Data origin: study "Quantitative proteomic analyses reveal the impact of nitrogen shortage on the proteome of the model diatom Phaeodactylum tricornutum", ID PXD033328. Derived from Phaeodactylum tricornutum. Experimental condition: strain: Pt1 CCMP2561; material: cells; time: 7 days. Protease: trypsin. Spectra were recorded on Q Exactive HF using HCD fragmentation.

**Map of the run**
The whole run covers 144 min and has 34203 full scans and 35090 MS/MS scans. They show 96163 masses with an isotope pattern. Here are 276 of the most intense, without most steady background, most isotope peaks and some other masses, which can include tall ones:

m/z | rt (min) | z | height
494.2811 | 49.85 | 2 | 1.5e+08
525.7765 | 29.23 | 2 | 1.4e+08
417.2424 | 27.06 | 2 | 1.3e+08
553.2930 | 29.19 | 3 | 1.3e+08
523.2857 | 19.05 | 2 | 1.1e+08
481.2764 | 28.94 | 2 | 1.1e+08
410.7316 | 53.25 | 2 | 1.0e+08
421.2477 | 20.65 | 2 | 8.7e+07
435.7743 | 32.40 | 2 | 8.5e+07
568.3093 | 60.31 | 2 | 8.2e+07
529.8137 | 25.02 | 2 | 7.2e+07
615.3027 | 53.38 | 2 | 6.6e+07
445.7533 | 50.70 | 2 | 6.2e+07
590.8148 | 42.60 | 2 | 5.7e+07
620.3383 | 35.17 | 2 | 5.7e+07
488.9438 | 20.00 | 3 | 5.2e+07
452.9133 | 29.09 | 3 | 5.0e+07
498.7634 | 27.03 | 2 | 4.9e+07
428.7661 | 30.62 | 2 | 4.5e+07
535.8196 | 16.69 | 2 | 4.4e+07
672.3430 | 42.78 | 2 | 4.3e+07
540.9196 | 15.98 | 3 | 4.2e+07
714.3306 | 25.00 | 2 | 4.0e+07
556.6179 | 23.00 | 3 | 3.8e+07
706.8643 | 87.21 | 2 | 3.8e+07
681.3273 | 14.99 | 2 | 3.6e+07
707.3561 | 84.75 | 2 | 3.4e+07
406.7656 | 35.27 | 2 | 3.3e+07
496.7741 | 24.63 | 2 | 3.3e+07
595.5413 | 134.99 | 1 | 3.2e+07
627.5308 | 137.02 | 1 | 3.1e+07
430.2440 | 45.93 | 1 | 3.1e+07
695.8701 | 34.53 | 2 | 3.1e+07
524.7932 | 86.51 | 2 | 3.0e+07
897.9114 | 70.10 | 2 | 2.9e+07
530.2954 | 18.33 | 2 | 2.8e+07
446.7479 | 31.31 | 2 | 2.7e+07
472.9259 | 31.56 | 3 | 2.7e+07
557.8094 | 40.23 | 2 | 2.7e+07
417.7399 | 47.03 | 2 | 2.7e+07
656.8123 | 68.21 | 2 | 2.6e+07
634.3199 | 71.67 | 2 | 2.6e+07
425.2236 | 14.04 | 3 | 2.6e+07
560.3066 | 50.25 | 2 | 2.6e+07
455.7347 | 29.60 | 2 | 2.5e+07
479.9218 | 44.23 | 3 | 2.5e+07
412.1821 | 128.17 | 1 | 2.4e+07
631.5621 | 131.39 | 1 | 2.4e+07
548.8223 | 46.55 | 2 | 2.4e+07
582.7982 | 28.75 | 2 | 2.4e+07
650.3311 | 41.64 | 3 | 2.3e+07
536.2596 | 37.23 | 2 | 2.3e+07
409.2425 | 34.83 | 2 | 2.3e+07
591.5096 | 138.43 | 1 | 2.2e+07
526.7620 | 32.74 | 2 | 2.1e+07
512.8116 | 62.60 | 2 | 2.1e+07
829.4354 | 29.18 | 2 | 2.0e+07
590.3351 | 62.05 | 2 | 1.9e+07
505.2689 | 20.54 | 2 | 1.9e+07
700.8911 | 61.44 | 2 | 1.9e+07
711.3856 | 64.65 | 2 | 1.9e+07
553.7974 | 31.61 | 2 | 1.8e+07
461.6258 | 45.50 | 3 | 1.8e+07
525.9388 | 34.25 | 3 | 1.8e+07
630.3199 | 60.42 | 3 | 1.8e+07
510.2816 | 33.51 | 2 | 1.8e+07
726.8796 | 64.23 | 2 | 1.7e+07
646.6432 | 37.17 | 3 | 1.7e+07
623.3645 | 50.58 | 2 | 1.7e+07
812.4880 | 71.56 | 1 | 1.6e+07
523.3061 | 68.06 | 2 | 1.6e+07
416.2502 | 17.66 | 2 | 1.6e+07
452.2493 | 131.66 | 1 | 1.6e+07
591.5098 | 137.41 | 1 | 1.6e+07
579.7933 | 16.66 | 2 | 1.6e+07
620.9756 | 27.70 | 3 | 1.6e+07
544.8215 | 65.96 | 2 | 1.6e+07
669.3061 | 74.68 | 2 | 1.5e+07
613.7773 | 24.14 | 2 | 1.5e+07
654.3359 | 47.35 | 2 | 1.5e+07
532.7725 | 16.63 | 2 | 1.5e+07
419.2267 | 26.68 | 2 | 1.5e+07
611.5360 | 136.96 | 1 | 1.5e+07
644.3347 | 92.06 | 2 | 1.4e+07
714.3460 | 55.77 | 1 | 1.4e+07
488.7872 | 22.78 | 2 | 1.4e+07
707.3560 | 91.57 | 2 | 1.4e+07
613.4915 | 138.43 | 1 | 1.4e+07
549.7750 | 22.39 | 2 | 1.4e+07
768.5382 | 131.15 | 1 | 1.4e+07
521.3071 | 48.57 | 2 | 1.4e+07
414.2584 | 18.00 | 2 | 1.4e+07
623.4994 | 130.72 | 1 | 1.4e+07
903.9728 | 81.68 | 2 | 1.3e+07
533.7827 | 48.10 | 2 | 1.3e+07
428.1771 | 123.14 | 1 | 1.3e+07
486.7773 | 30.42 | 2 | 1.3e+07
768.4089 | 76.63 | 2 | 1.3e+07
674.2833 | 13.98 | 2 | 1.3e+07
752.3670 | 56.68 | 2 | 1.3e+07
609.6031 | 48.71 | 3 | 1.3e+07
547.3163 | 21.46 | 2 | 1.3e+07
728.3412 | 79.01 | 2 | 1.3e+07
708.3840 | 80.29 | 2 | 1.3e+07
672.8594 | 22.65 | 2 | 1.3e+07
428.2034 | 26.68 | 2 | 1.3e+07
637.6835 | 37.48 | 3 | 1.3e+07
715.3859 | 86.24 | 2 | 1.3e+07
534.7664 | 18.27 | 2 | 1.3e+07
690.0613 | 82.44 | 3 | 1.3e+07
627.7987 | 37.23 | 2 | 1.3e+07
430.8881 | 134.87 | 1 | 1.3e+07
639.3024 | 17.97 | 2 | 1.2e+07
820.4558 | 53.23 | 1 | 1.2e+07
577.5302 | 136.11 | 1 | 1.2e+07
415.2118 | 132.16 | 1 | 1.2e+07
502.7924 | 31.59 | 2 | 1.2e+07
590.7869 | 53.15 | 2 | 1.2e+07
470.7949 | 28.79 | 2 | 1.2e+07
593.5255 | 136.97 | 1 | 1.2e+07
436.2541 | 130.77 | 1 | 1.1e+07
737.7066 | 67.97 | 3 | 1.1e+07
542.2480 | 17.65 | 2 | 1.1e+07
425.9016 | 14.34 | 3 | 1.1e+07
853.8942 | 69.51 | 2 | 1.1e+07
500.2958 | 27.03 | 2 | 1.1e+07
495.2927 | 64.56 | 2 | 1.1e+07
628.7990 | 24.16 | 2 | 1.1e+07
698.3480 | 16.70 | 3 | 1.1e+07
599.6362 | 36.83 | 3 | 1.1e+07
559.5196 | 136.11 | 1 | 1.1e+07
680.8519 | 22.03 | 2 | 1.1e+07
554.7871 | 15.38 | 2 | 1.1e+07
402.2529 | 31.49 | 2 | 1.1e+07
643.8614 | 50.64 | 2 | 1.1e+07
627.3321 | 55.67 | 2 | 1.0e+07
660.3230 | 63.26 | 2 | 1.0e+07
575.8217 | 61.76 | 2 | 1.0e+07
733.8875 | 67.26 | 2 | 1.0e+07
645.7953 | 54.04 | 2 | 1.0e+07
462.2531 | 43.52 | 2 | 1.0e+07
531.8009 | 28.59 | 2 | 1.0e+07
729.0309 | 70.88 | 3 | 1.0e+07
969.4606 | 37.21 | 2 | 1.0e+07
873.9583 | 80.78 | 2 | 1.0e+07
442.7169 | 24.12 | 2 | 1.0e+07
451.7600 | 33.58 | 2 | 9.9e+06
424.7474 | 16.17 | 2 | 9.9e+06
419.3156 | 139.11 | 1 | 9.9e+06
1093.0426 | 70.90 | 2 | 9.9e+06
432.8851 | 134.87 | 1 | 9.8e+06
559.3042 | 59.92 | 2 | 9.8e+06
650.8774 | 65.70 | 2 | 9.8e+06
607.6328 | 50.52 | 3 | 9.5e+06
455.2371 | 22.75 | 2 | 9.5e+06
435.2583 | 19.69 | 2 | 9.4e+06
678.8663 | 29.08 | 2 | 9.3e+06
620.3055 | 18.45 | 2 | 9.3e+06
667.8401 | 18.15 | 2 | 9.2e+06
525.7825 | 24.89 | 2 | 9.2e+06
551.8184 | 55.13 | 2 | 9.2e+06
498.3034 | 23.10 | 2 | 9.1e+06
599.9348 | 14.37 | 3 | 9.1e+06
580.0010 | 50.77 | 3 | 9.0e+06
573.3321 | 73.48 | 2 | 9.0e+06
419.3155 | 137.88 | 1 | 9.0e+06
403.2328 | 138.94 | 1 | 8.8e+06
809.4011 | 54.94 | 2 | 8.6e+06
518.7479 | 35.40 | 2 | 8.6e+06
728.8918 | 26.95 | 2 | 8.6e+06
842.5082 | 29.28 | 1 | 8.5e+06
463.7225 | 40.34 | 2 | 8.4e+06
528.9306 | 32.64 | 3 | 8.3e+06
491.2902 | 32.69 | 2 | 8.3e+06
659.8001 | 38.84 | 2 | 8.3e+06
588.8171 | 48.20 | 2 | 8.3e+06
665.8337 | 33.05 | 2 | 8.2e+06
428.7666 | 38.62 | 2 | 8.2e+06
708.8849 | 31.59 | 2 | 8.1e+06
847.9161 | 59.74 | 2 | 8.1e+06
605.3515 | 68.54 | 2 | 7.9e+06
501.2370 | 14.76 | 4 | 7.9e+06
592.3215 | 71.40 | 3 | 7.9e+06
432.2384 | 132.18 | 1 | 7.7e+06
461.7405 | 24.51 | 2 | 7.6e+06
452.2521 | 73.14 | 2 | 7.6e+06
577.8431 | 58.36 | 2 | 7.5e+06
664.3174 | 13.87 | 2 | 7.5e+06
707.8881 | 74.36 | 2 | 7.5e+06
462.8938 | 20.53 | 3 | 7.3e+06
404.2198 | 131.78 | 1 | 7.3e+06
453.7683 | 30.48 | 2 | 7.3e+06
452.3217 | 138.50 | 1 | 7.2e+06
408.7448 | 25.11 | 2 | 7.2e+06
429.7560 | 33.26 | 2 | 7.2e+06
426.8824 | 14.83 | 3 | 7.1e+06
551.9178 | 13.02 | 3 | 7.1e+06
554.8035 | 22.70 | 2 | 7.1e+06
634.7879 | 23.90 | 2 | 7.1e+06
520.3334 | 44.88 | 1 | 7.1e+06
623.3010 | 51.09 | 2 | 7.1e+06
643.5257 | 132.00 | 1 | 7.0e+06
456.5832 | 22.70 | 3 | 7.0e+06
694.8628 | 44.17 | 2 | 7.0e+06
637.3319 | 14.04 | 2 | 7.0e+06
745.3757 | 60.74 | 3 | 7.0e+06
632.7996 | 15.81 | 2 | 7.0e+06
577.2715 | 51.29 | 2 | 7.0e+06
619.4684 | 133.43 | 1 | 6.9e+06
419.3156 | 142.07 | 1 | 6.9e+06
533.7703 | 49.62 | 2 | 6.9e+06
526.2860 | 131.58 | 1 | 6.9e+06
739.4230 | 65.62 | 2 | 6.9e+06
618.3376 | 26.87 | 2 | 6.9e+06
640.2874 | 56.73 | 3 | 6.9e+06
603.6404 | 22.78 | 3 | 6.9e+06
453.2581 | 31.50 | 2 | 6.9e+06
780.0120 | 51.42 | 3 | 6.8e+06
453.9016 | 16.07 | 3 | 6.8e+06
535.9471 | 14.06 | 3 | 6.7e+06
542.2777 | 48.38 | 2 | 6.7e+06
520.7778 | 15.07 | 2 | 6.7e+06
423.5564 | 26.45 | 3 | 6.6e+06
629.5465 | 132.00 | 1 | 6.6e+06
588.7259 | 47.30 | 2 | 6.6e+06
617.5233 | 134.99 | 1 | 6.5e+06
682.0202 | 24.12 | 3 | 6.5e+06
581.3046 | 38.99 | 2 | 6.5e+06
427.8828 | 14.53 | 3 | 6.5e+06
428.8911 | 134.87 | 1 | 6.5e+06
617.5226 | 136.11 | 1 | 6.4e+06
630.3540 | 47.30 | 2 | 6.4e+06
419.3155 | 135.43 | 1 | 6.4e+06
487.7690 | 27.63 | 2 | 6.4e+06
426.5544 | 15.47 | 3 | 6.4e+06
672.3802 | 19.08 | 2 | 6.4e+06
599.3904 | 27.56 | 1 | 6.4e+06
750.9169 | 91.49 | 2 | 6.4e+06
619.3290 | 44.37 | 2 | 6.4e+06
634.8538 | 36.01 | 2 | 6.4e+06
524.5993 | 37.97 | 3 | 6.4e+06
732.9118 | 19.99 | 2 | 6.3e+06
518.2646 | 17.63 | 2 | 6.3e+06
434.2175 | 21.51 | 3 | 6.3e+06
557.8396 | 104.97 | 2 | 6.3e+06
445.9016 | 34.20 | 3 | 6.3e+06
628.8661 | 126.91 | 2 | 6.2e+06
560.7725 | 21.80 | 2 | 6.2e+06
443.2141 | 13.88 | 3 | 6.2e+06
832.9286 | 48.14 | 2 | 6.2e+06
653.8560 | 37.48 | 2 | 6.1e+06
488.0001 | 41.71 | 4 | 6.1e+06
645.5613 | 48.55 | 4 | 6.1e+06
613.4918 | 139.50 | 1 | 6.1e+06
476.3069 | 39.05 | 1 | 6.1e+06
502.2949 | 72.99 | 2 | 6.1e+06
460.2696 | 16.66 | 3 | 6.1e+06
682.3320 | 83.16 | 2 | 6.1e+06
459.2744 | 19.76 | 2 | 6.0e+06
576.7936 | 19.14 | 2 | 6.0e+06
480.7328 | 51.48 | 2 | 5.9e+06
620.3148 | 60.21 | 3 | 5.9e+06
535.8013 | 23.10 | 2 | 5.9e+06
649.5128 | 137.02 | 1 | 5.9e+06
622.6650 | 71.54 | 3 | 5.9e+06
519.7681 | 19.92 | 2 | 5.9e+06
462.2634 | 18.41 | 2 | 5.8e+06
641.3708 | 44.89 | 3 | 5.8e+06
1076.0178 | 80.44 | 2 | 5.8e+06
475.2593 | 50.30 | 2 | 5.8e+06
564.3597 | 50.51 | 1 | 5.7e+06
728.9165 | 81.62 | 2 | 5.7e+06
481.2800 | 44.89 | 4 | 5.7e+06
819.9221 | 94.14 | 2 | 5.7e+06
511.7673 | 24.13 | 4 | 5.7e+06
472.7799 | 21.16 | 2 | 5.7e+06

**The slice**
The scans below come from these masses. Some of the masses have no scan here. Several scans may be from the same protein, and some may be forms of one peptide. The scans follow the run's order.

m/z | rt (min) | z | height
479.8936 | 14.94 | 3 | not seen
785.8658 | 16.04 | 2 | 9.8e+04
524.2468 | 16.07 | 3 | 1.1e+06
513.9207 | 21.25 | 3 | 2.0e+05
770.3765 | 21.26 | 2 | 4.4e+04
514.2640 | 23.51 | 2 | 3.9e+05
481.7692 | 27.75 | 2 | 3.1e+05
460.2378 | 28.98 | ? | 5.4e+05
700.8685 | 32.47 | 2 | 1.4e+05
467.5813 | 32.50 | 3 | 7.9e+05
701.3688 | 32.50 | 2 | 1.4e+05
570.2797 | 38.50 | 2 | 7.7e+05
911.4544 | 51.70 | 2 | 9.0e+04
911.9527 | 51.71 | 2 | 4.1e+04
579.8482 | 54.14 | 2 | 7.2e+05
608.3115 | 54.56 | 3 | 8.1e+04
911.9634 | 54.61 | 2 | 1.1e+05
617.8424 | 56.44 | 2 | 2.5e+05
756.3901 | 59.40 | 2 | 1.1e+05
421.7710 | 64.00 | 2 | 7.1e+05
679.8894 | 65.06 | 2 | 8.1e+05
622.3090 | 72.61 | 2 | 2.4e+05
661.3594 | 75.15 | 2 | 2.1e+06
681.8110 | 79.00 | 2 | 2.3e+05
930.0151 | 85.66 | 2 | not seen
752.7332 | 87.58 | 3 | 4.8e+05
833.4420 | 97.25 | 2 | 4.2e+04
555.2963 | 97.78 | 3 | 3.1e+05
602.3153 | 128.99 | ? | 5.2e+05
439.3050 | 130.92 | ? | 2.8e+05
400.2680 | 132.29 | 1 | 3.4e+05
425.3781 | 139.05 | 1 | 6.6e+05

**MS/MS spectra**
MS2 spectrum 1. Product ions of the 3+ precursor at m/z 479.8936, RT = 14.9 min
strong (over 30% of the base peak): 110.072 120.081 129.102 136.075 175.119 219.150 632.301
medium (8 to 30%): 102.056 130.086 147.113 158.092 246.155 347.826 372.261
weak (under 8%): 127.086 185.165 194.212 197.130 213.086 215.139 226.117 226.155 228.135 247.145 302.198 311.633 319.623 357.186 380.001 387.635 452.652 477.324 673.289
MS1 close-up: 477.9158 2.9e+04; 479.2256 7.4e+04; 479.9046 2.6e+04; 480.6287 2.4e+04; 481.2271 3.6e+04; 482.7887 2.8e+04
Sequence: no reliable match

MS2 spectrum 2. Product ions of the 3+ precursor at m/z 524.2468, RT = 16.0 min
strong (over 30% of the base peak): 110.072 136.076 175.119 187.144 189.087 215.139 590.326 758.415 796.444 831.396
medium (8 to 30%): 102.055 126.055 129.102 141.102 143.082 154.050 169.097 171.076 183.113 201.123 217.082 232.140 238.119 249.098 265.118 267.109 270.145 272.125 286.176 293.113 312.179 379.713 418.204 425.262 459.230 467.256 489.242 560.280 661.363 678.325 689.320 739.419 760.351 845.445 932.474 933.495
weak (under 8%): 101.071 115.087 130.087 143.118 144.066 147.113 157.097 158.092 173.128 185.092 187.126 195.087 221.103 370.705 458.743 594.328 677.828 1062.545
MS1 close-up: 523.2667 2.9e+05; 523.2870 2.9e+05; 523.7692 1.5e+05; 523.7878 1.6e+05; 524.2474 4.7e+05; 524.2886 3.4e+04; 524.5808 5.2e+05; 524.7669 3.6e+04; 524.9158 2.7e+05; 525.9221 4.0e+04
Sequence: SEYEEHGSNILHR
How sure: very high
Protein: Actin (PTTT1_LOCUS43983, A0A8J9T465)
Peak identities:
* 102.055 = immonium E
* 110.072 = immonium H
* 136.076 = immonium Y
* 158.092 = y1-NH3
* 175.119 = y1
* 189.087 = a2
* 217.082 = b2
* 312.179 = y2
* 425.262 = y3
* 458.743 = y8-NH3++
* 467.256 = y8++
* 677.828 = y11++
* 739.419 = y6
* 796.444 = y7
* 933.495 = y8
* 1062.545 = y9
Probable co-eluting peptide: TLAAEAAGEGR (2+, m/z 523.27): b2 215.139, y2 232.140, b3 286.176, y4 418.204, y5 489.242, y6 560.280, y7 689.320, y9 831.396

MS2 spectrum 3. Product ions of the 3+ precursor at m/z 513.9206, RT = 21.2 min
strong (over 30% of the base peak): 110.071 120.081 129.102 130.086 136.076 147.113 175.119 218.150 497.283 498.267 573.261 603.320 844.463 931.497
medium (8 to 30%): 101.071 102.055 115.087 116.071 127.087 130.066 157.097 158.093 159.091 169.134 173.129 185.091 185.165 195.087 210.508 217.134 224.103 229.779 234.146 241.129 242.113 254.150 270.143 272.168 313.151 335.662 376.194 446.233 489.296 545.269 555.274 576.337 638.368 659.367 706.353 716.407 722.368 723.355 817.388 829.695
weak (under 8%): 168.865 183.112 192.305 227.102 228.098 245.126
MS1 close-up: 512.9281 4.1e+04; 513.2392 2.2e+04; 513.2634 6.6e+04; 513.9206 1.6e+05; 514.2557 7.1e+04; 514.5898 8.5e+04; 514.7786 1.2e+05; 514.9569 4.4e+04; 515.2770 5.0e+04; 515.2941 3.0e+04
Sequence: TREGEPFM[Oxidation]SSAIAK
How sure: very high
Protein: Uncharacterized protein (PHATRDRAFT_54686, B7G2A6)
Peak identities:
* 102.055 = immonium E
* 120.081 = immonium F
* 129.102 = y1-H2O
* 130.086 = y1-NH3
* 147.113 = y1
* 218.150 = y2
* 241.129 = b2-NH3
* 335.662 = b6++
* 545.269 = a5
* 573.261 = b5
* 576.337 = y6
* 706.353 = y7-NH3
* 817.388 = b7

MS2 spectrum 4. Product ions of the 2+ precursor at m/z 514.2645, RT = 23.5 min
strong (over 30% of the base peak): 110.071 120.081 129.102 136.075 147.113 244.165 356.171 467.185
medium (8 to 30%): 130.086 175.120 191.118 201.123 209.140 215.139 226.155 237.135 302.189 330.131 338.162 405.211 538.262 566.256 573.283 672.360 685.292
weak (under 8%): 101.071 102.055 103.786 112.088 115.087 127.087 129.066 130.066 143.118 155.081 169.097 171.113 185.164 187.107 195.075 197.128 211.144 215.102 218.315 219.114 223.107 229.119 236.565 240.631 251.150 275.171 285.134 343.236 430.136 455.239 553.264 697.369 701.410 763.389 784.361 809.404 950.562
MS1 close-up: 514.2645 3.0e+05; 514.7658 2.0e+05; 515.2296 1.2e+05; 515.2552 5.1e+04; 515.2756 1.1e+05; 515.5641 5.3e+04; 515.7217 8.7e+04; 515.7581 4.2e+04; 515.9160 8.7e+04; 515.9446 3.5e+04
Sequence: AFHVDDVPK
How sure: very high
Protein: Uncharacterized protein (PHATRDRAFT_54686, B7G2A6)
Peak identities:
* 110.071 = immonium H
* 120.081 = immonium F
* 129.102 = y1-H2O
* 130.086 = y1-NH3
* 147.113 = y1
* 187.107 = internal VD-CO
* 191.118 = a2
* 197.128 = internal VP
* 209.140 = internal HV-CO
* 215.102 = internal VD
* 219.114 = b2
* 226.155 = y2-H2O
* 237.135 = internal HV
* 244.165 = y2
* 285.134 = internal FH
* 330.131 = internal VDD
* 338.162 = b3-H2O
* 343.236 = y3
* 356.171 = b3
* 405.211 = y7++
* 455.239 = b4
* 467.185 = internal HVDD
* 573.283 = y5
* 672.360 = y6
* 685.292 = b6
* 784.361 = b7
* 809.404 = y7

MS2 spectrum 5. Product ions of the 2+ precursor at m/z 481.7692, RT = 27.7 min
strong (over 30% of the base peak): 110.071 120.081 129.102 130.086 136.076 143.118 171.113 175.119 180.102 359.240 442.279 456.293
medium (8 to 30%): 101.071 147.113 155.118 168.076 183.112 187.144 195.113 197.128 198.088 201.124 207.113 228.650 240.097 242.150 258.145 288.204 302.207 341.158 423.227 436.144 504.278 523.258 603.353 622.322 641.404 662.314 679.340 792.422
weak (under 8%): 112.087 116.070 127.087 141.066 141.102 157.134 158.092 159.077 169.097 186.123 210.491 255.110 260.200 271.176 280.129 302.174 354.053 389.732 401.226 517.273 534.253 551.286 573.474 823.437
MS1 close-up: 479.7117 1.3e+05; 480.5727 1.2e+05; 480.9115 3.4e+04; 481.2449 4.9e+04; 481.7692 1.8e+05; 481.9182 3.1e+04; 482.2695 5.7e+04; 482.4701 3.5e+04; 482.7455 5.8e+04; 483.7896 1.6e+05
Sequence: AVIQQFEK
How sure: high
Protein: Long-chain acyl-CoA synthetase 1 (U5TUL9)
Peak identities:
* 101.071 = immonium Q
* 120.081 = immonium F
* 129.102 = y1-H2O
* 130.086 = y1-NH3
* 143.118 = a2
* 147.113 = y1
* 171.113 = b2
* 258.145 = y2-H2O
* 423.227 = y3
* 534.253 = y4-NH3
* 551.286 = y4
* 662.314 = y5-NH3
* 679.340 = y5
* 792.422 = y6

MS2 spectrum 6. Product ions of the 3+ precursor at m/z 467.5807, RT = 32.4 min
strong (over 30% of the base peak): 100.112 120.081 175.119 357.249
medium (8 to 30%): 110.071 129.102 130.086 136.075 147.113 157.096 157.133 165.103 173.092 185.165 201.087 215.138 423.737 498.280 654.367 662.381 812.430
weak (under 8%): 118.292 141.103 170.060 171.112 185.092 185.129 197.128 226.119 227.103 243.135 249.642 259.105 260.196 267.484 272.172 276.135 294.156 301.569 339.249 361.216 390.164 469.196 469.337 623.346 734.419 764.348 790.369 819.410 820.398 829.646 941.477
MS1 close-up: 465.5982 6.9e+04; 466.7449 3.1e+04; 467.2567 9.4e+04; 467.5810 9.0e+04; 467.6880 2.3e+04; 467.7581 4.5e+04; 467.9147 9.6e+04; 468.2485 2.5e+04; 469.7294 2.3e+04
Sequence: FQALESAGVHVSR
How sure: very high
Protein: Succinate--CoA ligase [ADP-forming] subunit alpha, mitochondrial (SCS-alpha, B7G0K7)
Peak identities:
* 110.071 = immonium H
* 120.081 = immonium F
* 175.119 = y1
* 249.642 = y4++
* 259.105 = b2-NH3
* 276.135 = b2
* 294.156 = internal GVH
* 361.216 = y3
* 498.280 = y4
* 654.367 = y6
* 812.430 = y8
* 941.477 = y9

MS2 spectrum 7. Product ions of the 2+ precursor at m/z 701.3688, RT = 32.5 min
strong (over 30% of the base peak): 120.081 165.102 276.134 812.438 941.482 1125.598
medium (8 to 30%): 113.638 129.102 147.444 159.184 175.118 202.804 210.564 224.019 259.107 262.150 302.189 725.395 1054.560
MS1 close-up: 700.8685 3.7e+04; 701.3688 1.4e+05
Sequence: FQALESAGVHVSR with an M+1 precursor
How sure: very high
Protein: Succinate--CoA ligase [ADP-forming] subunit alpha, mitochondrial (SCS-alpha, B7G0K7)
Peak identities:
* 120.081 = immonium F
* 175.118 = y1
* 259.107 = b2-NH3
* 262.150 = y2
* 276.134 = b2
* 725.395 = y7
* 812.438 = y8
* 941.482 = y9
* 1054.560 = y10
* 1125.598 = y11

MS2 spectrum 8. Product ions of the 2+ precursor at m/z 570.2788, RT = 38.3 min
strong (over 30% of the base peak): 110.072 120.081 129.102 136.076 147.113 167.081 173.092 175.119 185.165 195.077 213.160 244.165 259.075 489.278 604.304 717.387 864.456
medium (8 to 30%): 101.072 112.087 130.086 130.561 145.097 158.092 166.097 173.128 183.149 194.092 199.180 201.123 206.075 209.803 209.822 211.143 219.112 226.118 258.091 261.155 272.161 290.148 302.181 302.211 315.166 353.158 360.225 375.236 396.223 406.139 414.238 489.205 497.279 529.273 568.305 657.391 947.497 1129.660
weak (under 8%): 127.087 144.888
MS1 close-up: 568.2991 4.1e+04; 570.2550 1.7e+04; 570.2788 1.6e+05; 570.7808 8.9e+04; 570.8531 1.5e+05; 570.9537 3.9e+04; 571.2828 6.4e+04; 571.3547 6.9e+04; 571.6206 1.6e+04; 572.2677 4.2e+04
Sequence: QM[Oxidation]FLDNSLR
How sure: very high
Protein: Uncharacterized protein (PHATRDRAFT_54686, B7G2A6)
Peak identities:
* 101.072 = a1
* 112.087 = immonium R-NH3
* 120.081 = immonium F
* 158.092 = y1-NH3
* 175.119 = y1
* 258.091 = b2-H2O
* 259.075 = b2-NH3
* 315.166 = internal NSL
* 375.236 = y3
* 406.139 = b3-NH3
* 489.278 = y4
* 604.304 = y5
* 717.387 = y6
* 864.456 = y7
* 947.497 = y8-CH4SO

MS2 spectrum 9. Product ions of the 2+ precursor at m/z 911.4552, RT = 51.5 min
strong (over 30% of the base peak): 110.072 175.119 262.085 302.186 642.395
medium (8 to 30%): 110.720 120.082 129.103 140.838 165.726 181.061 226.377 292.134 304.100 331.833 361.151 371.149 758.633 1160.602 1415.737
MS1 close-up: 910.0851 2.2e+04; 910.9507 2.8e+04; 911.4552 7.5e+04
Sequence: NM[Oxidation]VATQAAFNDGPTVLR with an M+1 precursor
How sure: high
Protein: 1-deoxy-D-xylulose-5-phosphate synthase (DXS, B7S452)
Peak identities:
* 120.082 = immonium F
* 175.119 = y1
* 262.085 = b2
* 361.151 = b3
* 642.395 = y6
* 1160.602 = y11

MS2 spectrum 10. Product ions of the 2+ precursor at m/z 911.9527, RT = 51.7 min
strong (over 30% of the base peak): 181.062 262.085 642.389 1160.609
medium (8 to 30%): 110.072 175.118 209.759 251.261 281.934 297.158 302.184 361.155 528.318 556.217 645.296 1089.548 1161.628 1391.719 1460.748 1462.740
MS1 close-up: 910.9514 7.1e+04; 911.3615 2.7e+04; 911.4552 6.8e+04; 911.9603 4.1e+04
Sequence: NM[Oxidation]VATQAAFNDGPTVLR with an M+2 precursor
How sure: high
Protein: 1-deoxy-D-xylulose-5-phosphate synthase (DXS, B7S452)
Peak identities:
* 175.118 = y1
* 262.085 = b2
* 297.158 = b3-CH4SO
* 361.155 = b3
* 642.389 = y6
* 1089.548 = y10
* 1160.609 = y11
* 1460.748 = y14

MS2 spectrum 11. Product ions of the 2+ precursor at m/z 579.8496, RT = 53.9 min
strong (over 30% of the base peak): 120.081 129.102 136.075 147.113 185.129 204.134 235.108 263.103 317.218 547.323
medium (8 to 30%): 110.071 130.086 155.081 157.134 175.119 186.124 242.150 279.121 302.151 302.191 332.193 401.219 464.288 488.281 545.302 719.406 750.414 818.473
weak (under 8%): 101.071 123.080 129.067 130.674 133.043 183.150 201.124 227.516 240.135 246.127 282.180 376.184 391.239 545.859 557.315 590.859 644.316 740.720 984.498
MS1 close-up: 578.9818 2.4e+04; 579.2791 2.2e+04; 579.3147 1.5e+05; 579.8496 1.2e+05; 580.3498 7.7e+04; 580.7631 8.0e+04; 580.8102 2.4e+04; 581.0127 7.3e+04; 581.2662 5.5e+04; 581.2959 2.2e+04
Sequence: IAGVVTAPGFVK
How sure: very high
Protein: Uncharacterized protein (PHATRDRAFT_54686, B7G2A6)
Peak identities:
* 120.081 = immonium F
* 129.102 = y1-H2O
* 130.086 = y1-NH3
* 147.113 = y1
* 157.134 = a2
* 185.129 = b2
* 242.150 = b3
* 302.151 = internal PGF
* 401.219 = internal PGFV
* 547.323 = y5
* 719.406 = y7
* 818.473 = y8

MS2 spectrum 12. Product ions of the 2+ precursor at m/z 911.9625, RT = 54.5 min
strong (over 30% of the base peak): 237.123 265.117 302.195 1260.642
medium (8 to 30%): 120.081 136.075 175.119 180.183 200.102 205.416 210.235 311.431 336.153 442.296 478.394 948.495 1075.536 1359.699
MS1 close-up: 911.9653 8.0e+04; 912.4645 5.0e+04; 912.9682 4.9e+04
Sequence: TYAQVGQQANQFGAALR
How sure: high
Protein: Long-chain acyl-CoA synthetase 1 (U5TUL9)
Peak identities:
* 120.081 = immonium F
* 136.075 = immonium Y
* 175.119 = y1
* 200.102 = internal AQ
* 237.123 = a2
* 265.117 = b2
* 336.153 = b3
* 1260.642 = y12
* 1359.699 = y13

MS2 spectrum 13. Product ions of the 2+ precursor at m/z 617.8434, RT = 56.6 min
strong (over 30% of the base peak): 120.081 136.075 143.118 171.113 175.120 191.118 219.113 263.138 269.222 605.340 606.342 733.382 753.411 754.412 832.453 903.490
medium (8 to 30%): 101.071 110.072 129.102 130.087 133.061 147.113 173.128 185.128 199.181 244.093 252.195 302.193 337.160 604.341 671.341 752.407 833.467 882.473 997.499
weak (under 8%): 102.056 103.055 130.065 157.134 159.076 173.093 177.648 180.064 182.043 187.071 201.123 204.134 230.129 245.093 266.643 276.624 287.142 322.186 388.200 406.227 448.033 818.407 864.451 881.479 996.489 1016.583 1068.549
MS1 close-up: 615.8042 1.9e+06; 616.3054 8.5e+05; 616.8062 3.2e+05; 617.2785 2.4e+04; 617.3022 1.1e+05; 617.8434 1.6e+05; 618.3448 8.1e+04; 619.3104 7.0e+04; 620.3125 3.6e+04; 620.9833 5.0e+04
Sequence: FALAVEQVTTR
How sure: very high
Protein: ATP-citrate synthase (PTTT1_LOCUS11645, A0A8J9S2J9)
Peak identities:
* 101.071 = immonium Q
* 102.056 = immonium E
* 120.081 = immonium F
* 175.120 = y1
* 191.118 = a2
* 219.113 = b2
* 604.341 = y5
* 733.382 = y6
* 832.453 = y7
* 903.490 = y8
* 1016.583 = y9

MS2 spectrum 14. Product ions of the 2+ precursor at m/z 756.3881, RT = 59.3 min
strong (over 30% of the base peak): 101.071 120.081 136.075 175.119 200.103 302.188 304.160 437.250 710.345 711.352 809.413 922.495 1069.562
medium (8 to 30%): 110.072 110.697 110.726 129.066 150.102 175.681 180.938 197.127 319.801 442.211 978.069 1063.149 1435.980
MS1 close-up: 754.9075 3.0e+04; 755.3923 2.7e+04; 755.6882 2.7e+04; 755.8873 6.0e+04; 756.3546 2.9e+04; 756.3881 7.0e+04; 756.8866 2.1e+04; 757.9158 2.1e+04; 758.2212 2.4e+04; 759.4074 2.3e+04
Sequence: unidentified

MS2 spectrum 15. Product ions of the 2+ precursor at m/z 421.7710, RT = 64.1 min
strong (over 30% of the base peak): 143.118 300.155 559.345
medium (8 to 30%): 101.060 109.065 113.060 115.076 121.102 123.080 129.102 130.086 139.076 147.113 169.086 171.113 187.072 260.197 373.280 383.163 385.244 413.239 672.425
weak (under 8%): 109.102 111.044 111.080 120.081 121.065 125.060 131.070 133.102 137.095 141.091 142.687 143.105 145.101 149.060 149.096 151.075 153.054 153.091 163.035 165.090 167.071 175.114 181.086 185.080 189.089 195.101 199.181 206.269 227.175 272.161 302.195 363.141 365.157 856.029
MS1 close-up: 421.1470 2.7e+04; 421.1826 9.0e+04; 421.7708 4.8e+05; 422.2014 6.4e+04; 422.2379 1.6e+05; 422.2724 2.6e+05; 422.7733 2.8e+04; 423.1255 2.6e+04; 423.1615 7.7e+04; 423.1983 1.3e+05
Sequence: GLIGEIIK
How sure: very high
Protein: Nucleoside diphosphate kinase (NDK2, B7G2S9)
Peak identities:
* 129.102 = y1-H2O
* 130.086 = y1-NH3
* 143.118 = a2
* 147.113 = y1
* 171.113 = b2
* 187.072 = internal GE
* 199.181 = internal LI-CO
* 227.175 = internal LI
* 260.197 = y2
* 300.155 = internal IGE
* 373.280 = y3
* 413.239 = internal LIGE
* 559.345 = y5
* 672.425 = y6

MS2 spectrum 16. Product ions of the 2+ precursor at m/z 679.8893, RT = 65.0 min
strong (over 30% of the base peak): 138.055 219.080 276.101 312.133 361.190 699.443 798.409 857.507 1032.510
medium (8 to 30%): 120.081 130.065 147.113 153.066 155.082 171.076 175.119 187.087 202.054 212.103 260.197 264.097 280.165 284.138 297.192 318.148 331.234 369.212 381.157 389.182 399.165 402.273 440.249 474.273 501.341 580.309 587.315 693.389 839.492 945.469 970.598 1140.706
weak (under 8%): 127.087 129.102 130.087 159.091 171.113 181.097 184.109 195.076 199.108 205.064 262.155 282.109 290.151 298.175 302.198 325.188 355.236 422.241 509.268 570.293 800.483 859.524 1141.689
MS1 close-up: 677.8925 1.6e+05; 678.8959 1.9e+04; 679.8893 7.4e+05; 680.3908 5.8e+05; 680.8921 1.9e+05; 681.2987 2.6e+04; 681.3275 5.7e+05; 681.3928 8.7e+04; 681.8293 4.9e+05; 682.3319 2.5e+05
Sequence: AM[Oxidation]GLLGTPTVAALK
How sure: very high
Protein: FMN hydroxy acid dehydrogenase domain-containing protein (PTTT1_LOCUS47036, A0A8J9SF58)
Peak identities:
* 129.102 = y1-H2O
* 130.087 = y1-NH3
* 147.113 = y1
* 155.082 = b2-CH4SO
* 212.103 = b3-CH4SO
* 219.080 = b2
* 260.197 = y2
* 276.101 = b3
* 280.165 = internal PTV-H2O
* 298.175 = internal PTV
* 318.148 = internal M[Oxidation]GL
* 325.188 = b4-CH4SO
* 331.234 = y3
* 355.236 = internal VAAL
* 361.190 = a4
* 369.212 = internal LGTP
* 389.182 = b4
* 402.273 = y4
* 440.249 = internal PTVAA
* 501.341 = y5
* 693.389 = b8-CH4SO
* 699.443 = y7
* 800.483 = y8
* 839.492 = y9-H2O
* 857.507 = y9
* 970.598 = y10
* 1140.706 = y12

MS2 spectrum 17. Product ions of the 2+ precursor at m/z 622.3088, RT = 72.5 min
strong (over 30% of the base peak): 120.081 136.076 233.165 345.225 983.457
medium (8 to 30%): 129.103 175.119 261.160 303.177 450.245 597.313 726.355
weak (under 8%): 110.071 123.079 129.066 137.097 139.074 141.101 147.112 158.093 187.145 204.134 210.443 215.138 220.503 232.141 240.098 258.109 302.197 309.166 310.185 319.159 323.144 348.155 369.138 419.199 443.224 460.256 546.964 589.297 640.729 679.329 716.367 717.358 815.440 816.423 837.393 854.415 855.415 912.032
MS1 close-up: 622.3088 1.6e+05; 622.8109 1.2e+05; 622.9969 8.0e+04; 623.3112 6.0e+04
Sequence: FLEQEFFAGR
How sure: very high
Protein: Succinyl-CoA:3-ketoacid-coenzyme A transferase (SKT1, B7GB91)
Peak identities:
* 120.081 = immonium F
* 129.066 = internal AG
* 158.093 = y1-NH3
* 175.119 = y1
* 232.141 = y2
* 233.165 = a2
* 240.098 = internal EQ-H2O
* 258.109 = internal EQ
* 261.160 = b2
* 303.177 = y3
* 419.199 = y7-NH3++
* 450.245 = y4
* 597.313 = y5
* 726.355 = y6
* 837.393 = y7-NH3
* 854.415 = y7
* 855.415 = y7 M+1
* 983.457 = y8

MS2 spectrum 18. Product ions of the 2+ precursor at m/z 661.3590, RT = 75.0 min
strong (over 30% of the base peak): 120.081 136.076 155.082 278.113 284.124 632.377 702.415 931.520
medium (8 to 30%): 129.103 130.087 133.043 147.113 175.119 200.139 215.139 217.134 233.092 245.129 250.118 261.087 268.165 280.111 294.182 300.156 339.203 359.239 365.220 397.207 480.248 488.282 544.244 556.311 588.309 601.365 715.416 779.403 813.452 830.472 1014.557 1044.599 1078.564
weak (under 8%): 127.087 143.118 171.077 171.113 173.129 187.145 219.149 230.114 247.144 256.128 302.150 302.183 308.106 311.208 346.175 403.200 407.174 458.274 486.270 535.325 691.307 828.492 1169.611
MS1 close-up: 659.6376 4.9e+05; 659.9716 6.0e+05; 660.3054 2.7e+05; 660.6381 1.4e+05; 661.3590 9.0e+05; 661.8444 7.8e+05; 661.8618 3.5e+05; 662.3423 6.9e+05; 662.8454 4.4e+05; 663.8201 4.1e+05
Sequence: YNITQTIEAIR
How sure: very high
Protein: FMN hydroxy acid dehydrogenase domain-containing protein (PTTT1_LOCUS47036, A0A8J9SF58)
Peak identities:
* 136.076 = immonium Y
* 175.119 = y1
* 250.118 = a2
* 261.087 = b2-NH3
* 278.113 = b2
* 359.239 = y3
* 488.282 = y4
* 601.365 = y5
* 702.415 = y6
* 813.452 = y7-NH3
* 830.472 = y7
* 931.520 = y8
* 1044.599 = y9
Probable co-eluting peptide: FPGELM[Oxidation]PGLAFK (2+, m/z 661.85): y1 147.113, b2 245.129, y2 294.182, b3 302.150, y3 365.220, y5 535.325, y6 632.377, b6 691.307, y10 1078.564

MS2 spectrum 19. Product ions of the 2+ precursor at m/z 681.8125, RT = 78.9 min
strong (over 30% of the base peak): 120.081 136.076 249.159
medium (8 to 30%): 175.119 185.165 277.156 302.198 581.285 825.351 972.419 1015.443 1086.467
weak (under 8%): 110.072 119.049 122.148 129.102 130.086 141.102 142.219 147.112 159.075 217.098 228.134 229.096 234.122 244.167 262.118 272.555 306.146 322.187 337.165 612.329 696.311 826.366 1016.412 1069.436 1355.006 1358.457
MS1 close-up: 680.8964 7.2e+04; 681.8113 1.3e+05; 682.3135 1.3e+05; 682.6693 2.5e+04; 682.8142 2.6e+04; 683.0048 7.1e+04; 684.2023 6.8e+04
Sequence: YLNFEDC[Carbamidomethyl]VFR
How sure: very high
Protein: Uncharacterized protein (PHATRDRAFT_54869, B7G685)
Peak identities:
* 120.081 = immonium F
* 136.076 = immonium Y
* 175.119 = y1
* 228.134 = internal LN
* 234.122 = internal NF-CO
* 249.159 = a2
* 262.118 = internal NF
* 277.156 = b2
* 322.187 = y2
* 581.285 = y4
* 696.311 = y5
* 825.351 = y6
* 972.419 = y7
* 1069.436 = y8-NH3
* 1086.467 = y8

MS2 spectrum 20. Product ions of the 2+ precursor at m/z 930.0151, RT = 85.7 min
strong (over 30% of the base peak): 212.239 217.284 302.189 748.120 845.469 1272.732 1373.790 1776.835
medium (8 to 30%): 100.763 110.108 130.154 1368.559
Sequence: TLGDVTSLNITTLQAGVR
How sure: low
Protein: Peptidase M20 dimerisation domain-containing protein (PHATRDRAFT_15083, B7G6X1), if the peptide is right
Peak identities:
* 845.469 = y8
* 1272.732 = y12
* 1373.790 = y13

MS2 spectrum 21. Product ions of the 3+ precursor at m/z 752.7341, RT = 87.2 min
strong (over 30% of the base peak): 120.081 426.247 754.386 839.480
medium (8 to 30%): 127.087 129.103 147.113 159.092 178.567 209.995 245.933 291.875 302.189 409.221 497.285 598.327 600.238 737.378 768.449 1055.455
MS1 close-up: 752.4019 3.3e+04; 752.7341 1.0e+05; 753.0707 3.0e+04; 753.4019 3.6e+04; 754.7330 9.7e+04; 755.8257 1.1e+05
Sequence: EYGDPNKPVVGFIAGLTAPPGR with an M+1 precursor
How sure: low
Protein: Succinate--CoA ligase [ADP-forming] subunit alpha, mitochondrial (SCS-alpha, B7G0K7), if the peptide is right
Peak identities:
* 120.081 = immonium F
* 409.221 = y4-NH3
* 426.247 = y4
* 497.285 = y5
* 598.327 = y6
* 768.449 = y8
* 839.480 = y9

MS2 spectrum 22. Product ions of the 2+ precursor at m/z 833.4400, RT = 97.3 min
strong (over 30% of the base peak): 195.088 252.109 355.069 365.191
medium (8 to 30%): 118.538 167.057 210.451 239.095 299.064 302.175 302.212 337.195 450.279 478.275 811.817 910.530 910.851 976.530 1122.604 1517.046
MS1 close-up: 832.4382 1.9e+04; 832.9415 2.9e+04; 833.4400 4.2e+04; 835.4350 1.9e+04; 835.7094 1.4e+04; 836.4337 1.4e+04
Sequence: GHGLIPDPEM[Oxidation]LLDLK with an M+2 precursor
How sure: very low
Protein: Early light induced protein (LHL1, B7FNY6), if the peptide is right
Peak identities:
* 195.088 = b2
* 252.109 = b3
* 365.191 = b4
* 450.279 = a5
* 478.275 = b5
* 910.530 = y8-CH4SO
* 1122.604 = y10-CH4SO

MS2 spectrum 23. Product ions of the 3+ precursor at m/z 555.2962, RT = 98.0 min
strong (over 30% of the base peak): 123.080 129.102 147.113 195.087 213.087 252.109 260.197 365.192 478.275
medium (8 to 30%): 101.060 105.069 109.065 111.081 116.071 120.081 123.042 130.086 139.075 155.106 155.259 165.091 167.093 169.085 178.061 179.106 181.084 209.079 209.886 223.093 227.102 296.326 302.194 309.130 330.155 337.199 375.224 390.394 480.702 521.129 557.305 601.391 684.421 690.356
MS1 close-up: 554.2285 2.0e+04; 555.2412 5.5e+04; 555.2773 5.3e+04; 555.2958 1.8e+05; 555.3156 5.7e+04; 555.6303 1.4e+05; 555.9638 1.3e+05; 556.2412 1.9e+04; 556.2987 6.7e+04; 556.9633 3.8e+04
Sequence: GHGLIPDPEM[Oxidation]LLDLK
How sure: very high
Protein: Early light induced protein (LHL1, B7FNY6)
Peak identities:
* 129.102 = y1-H2O
* 130.086 = y1-NH3
* 147.113 = y1
* 167.093 = a2
* 195.087 = b2
* 213.087 = internal PD
* 227.102 = internal PE
* 252.109 = b3
* 260.197 = y2
* 337.199 = a4
* 365.192 = b4
* 375.224 = y3
* 478.275 = b5
* 601.391 = y5
* 690.356 = b7

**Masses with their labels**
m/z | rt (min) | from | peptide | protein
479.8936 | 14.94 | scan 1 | unknown | -
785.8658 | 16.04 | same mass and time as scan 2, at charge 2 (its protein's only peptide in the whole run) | SEYEEHGSNILHR | Actin (A0A8J9T465) (rests on one peptide)
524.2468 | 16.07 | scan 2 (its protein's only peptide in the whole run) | SEYEEHGSNILHR | Actin (A0A8J9T465) (rests on one peptide)
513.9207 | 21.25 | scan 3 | TREGEPFM[Oxidation]SSAIAK | Uncharacterized protein (B7G2A6)
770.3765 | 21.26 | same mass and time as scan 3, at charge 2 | TREGEPFM[Oxidation]SSAIAK | Uncharacterized protein (B7G2A6)
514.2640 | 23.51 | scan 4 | AFHVDDVPK | Uncharacterized protein (B7G2A6)
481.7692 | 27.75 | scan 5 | AVIQQFEK | Long-chain acyl-CoA synthetase 1 (U5TUL9)
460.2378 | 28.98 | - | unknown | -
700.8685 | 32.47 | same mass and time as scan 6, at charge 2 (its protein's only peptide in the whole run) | FQALESAGVHVSR | SCS-alpha (rests on one peptide)
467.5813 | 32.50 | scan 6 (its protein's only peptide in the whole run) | FQALESAGVHVSR | SCS-alpha (rests on one peptide)
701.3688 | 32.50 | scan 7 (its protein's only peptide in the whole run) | FQALESAGVHVSR with an M+1 precursor | SCS-alpha (rests on one peptide)
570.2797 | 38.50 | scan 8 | QM[Oxidation]FLDNSLR | Uncharacterized protein (B7G2A6)
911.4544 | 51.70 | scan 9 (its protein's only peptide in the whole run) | NM[Oxidation]VATQAAFNDGPTVLR with an M+1 precursor | DXS (rests on one peptide)
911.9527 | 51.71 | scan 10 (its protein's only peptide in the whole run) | NM[Oxidation]VATQAAFNDGPTVLR with an M+2 precursor | DXS (rests on one peptide)
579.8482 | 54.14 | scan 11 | IAGVVTAPGFVK | Uncharacterized protein (B7G2A6)
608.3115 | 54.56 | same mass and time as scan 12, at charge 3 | TYAQVGQQANQFGAALR | Long-chain acyl-CoA synthetase 1 (U5TUL9)
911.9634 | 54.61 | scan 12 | TYAQVGQQANQFGAALR | Long-chain acyl-CoA synthetase 1 (U5TUL9)
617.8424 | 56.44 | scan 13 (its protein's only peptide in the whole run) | FALAVEQVTTR | ATP-citrate synthase (A0A8J9S2J9) (rests on one peptide)
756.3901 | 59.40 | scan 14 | unknown | -
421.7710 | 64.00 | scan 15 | GLIGEIIK | NDK2
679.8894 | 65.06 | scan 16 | AM[Oxidation]GLLGTPTVAALK | FMN hydroxy acid dehydrogenase domain-containing protein (A0A8J9SF58)
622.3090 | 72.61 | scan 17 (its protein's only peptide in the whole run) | FLEQEFFAGR | SKT1 (rests on one peptide)
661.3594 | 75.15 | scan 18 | YNITQTIEAIR | FMN hydroxy acid dehydrogenase domain-containing protein (A0A8J9SF58)
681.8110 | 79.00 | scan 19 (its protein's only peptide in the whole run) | YLNFEDC[Carbamidomethyl]VFR | Uncharacterized protein (B7G685) (rests on one peptide)
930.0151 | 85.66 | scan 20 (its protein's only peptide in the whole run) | TLGDVTSLNITTLQAGVR (uncertain) | Peptidase M20 dimerisation domain-containing protein (B7G6X1), if the peptide is right (rests on one peptide)
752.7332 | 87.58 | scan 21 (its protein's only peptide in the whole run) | EYGDPNKPVVGFIAGLTAPPGR with an M+1 precursor (uncertain) | SCS-alpha, if the peptide is right (rests on one peptide)
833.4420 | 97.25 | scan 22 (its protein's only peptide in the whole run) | GHGLIPDPEM[Oxidation]LLDLK with an M+2 precursor (only a guess) | LHL1, if the peptide is right (rests on one peptide)
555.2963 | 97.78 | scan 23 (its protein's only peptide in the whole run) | GHGLIPDPEM[Oxidation]LLDLK | LHL1 (rests on one peptide)
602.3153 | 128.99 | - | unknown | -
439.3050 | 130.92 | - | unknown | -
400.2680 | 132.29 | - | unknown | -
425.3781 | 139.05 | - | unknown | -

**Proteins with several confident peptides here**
- Scans 3, 4, 8 and 11: 4 peptides of Uncharacterized protein (PHATRDRAFT_54686, B7G2A6). These scans cover residues 403-423, 455-463 and 737-750 of its 1226 residues.
- Scans 5 and 12: 2 peptides of Long-chain acyl-CoA synthetase 1 (U5TUL9). These scans cover residues 113-129 and 703-710 of its 721 residues.
- Scans 16 and 18: 2 peptides of FMN hydroxy acid dehydrogenase domain-containing protein (PTTT1_LOCUS47036, A0A8J9SF58). These scans cover residues 160-170 and 336-349 of its 381 residues.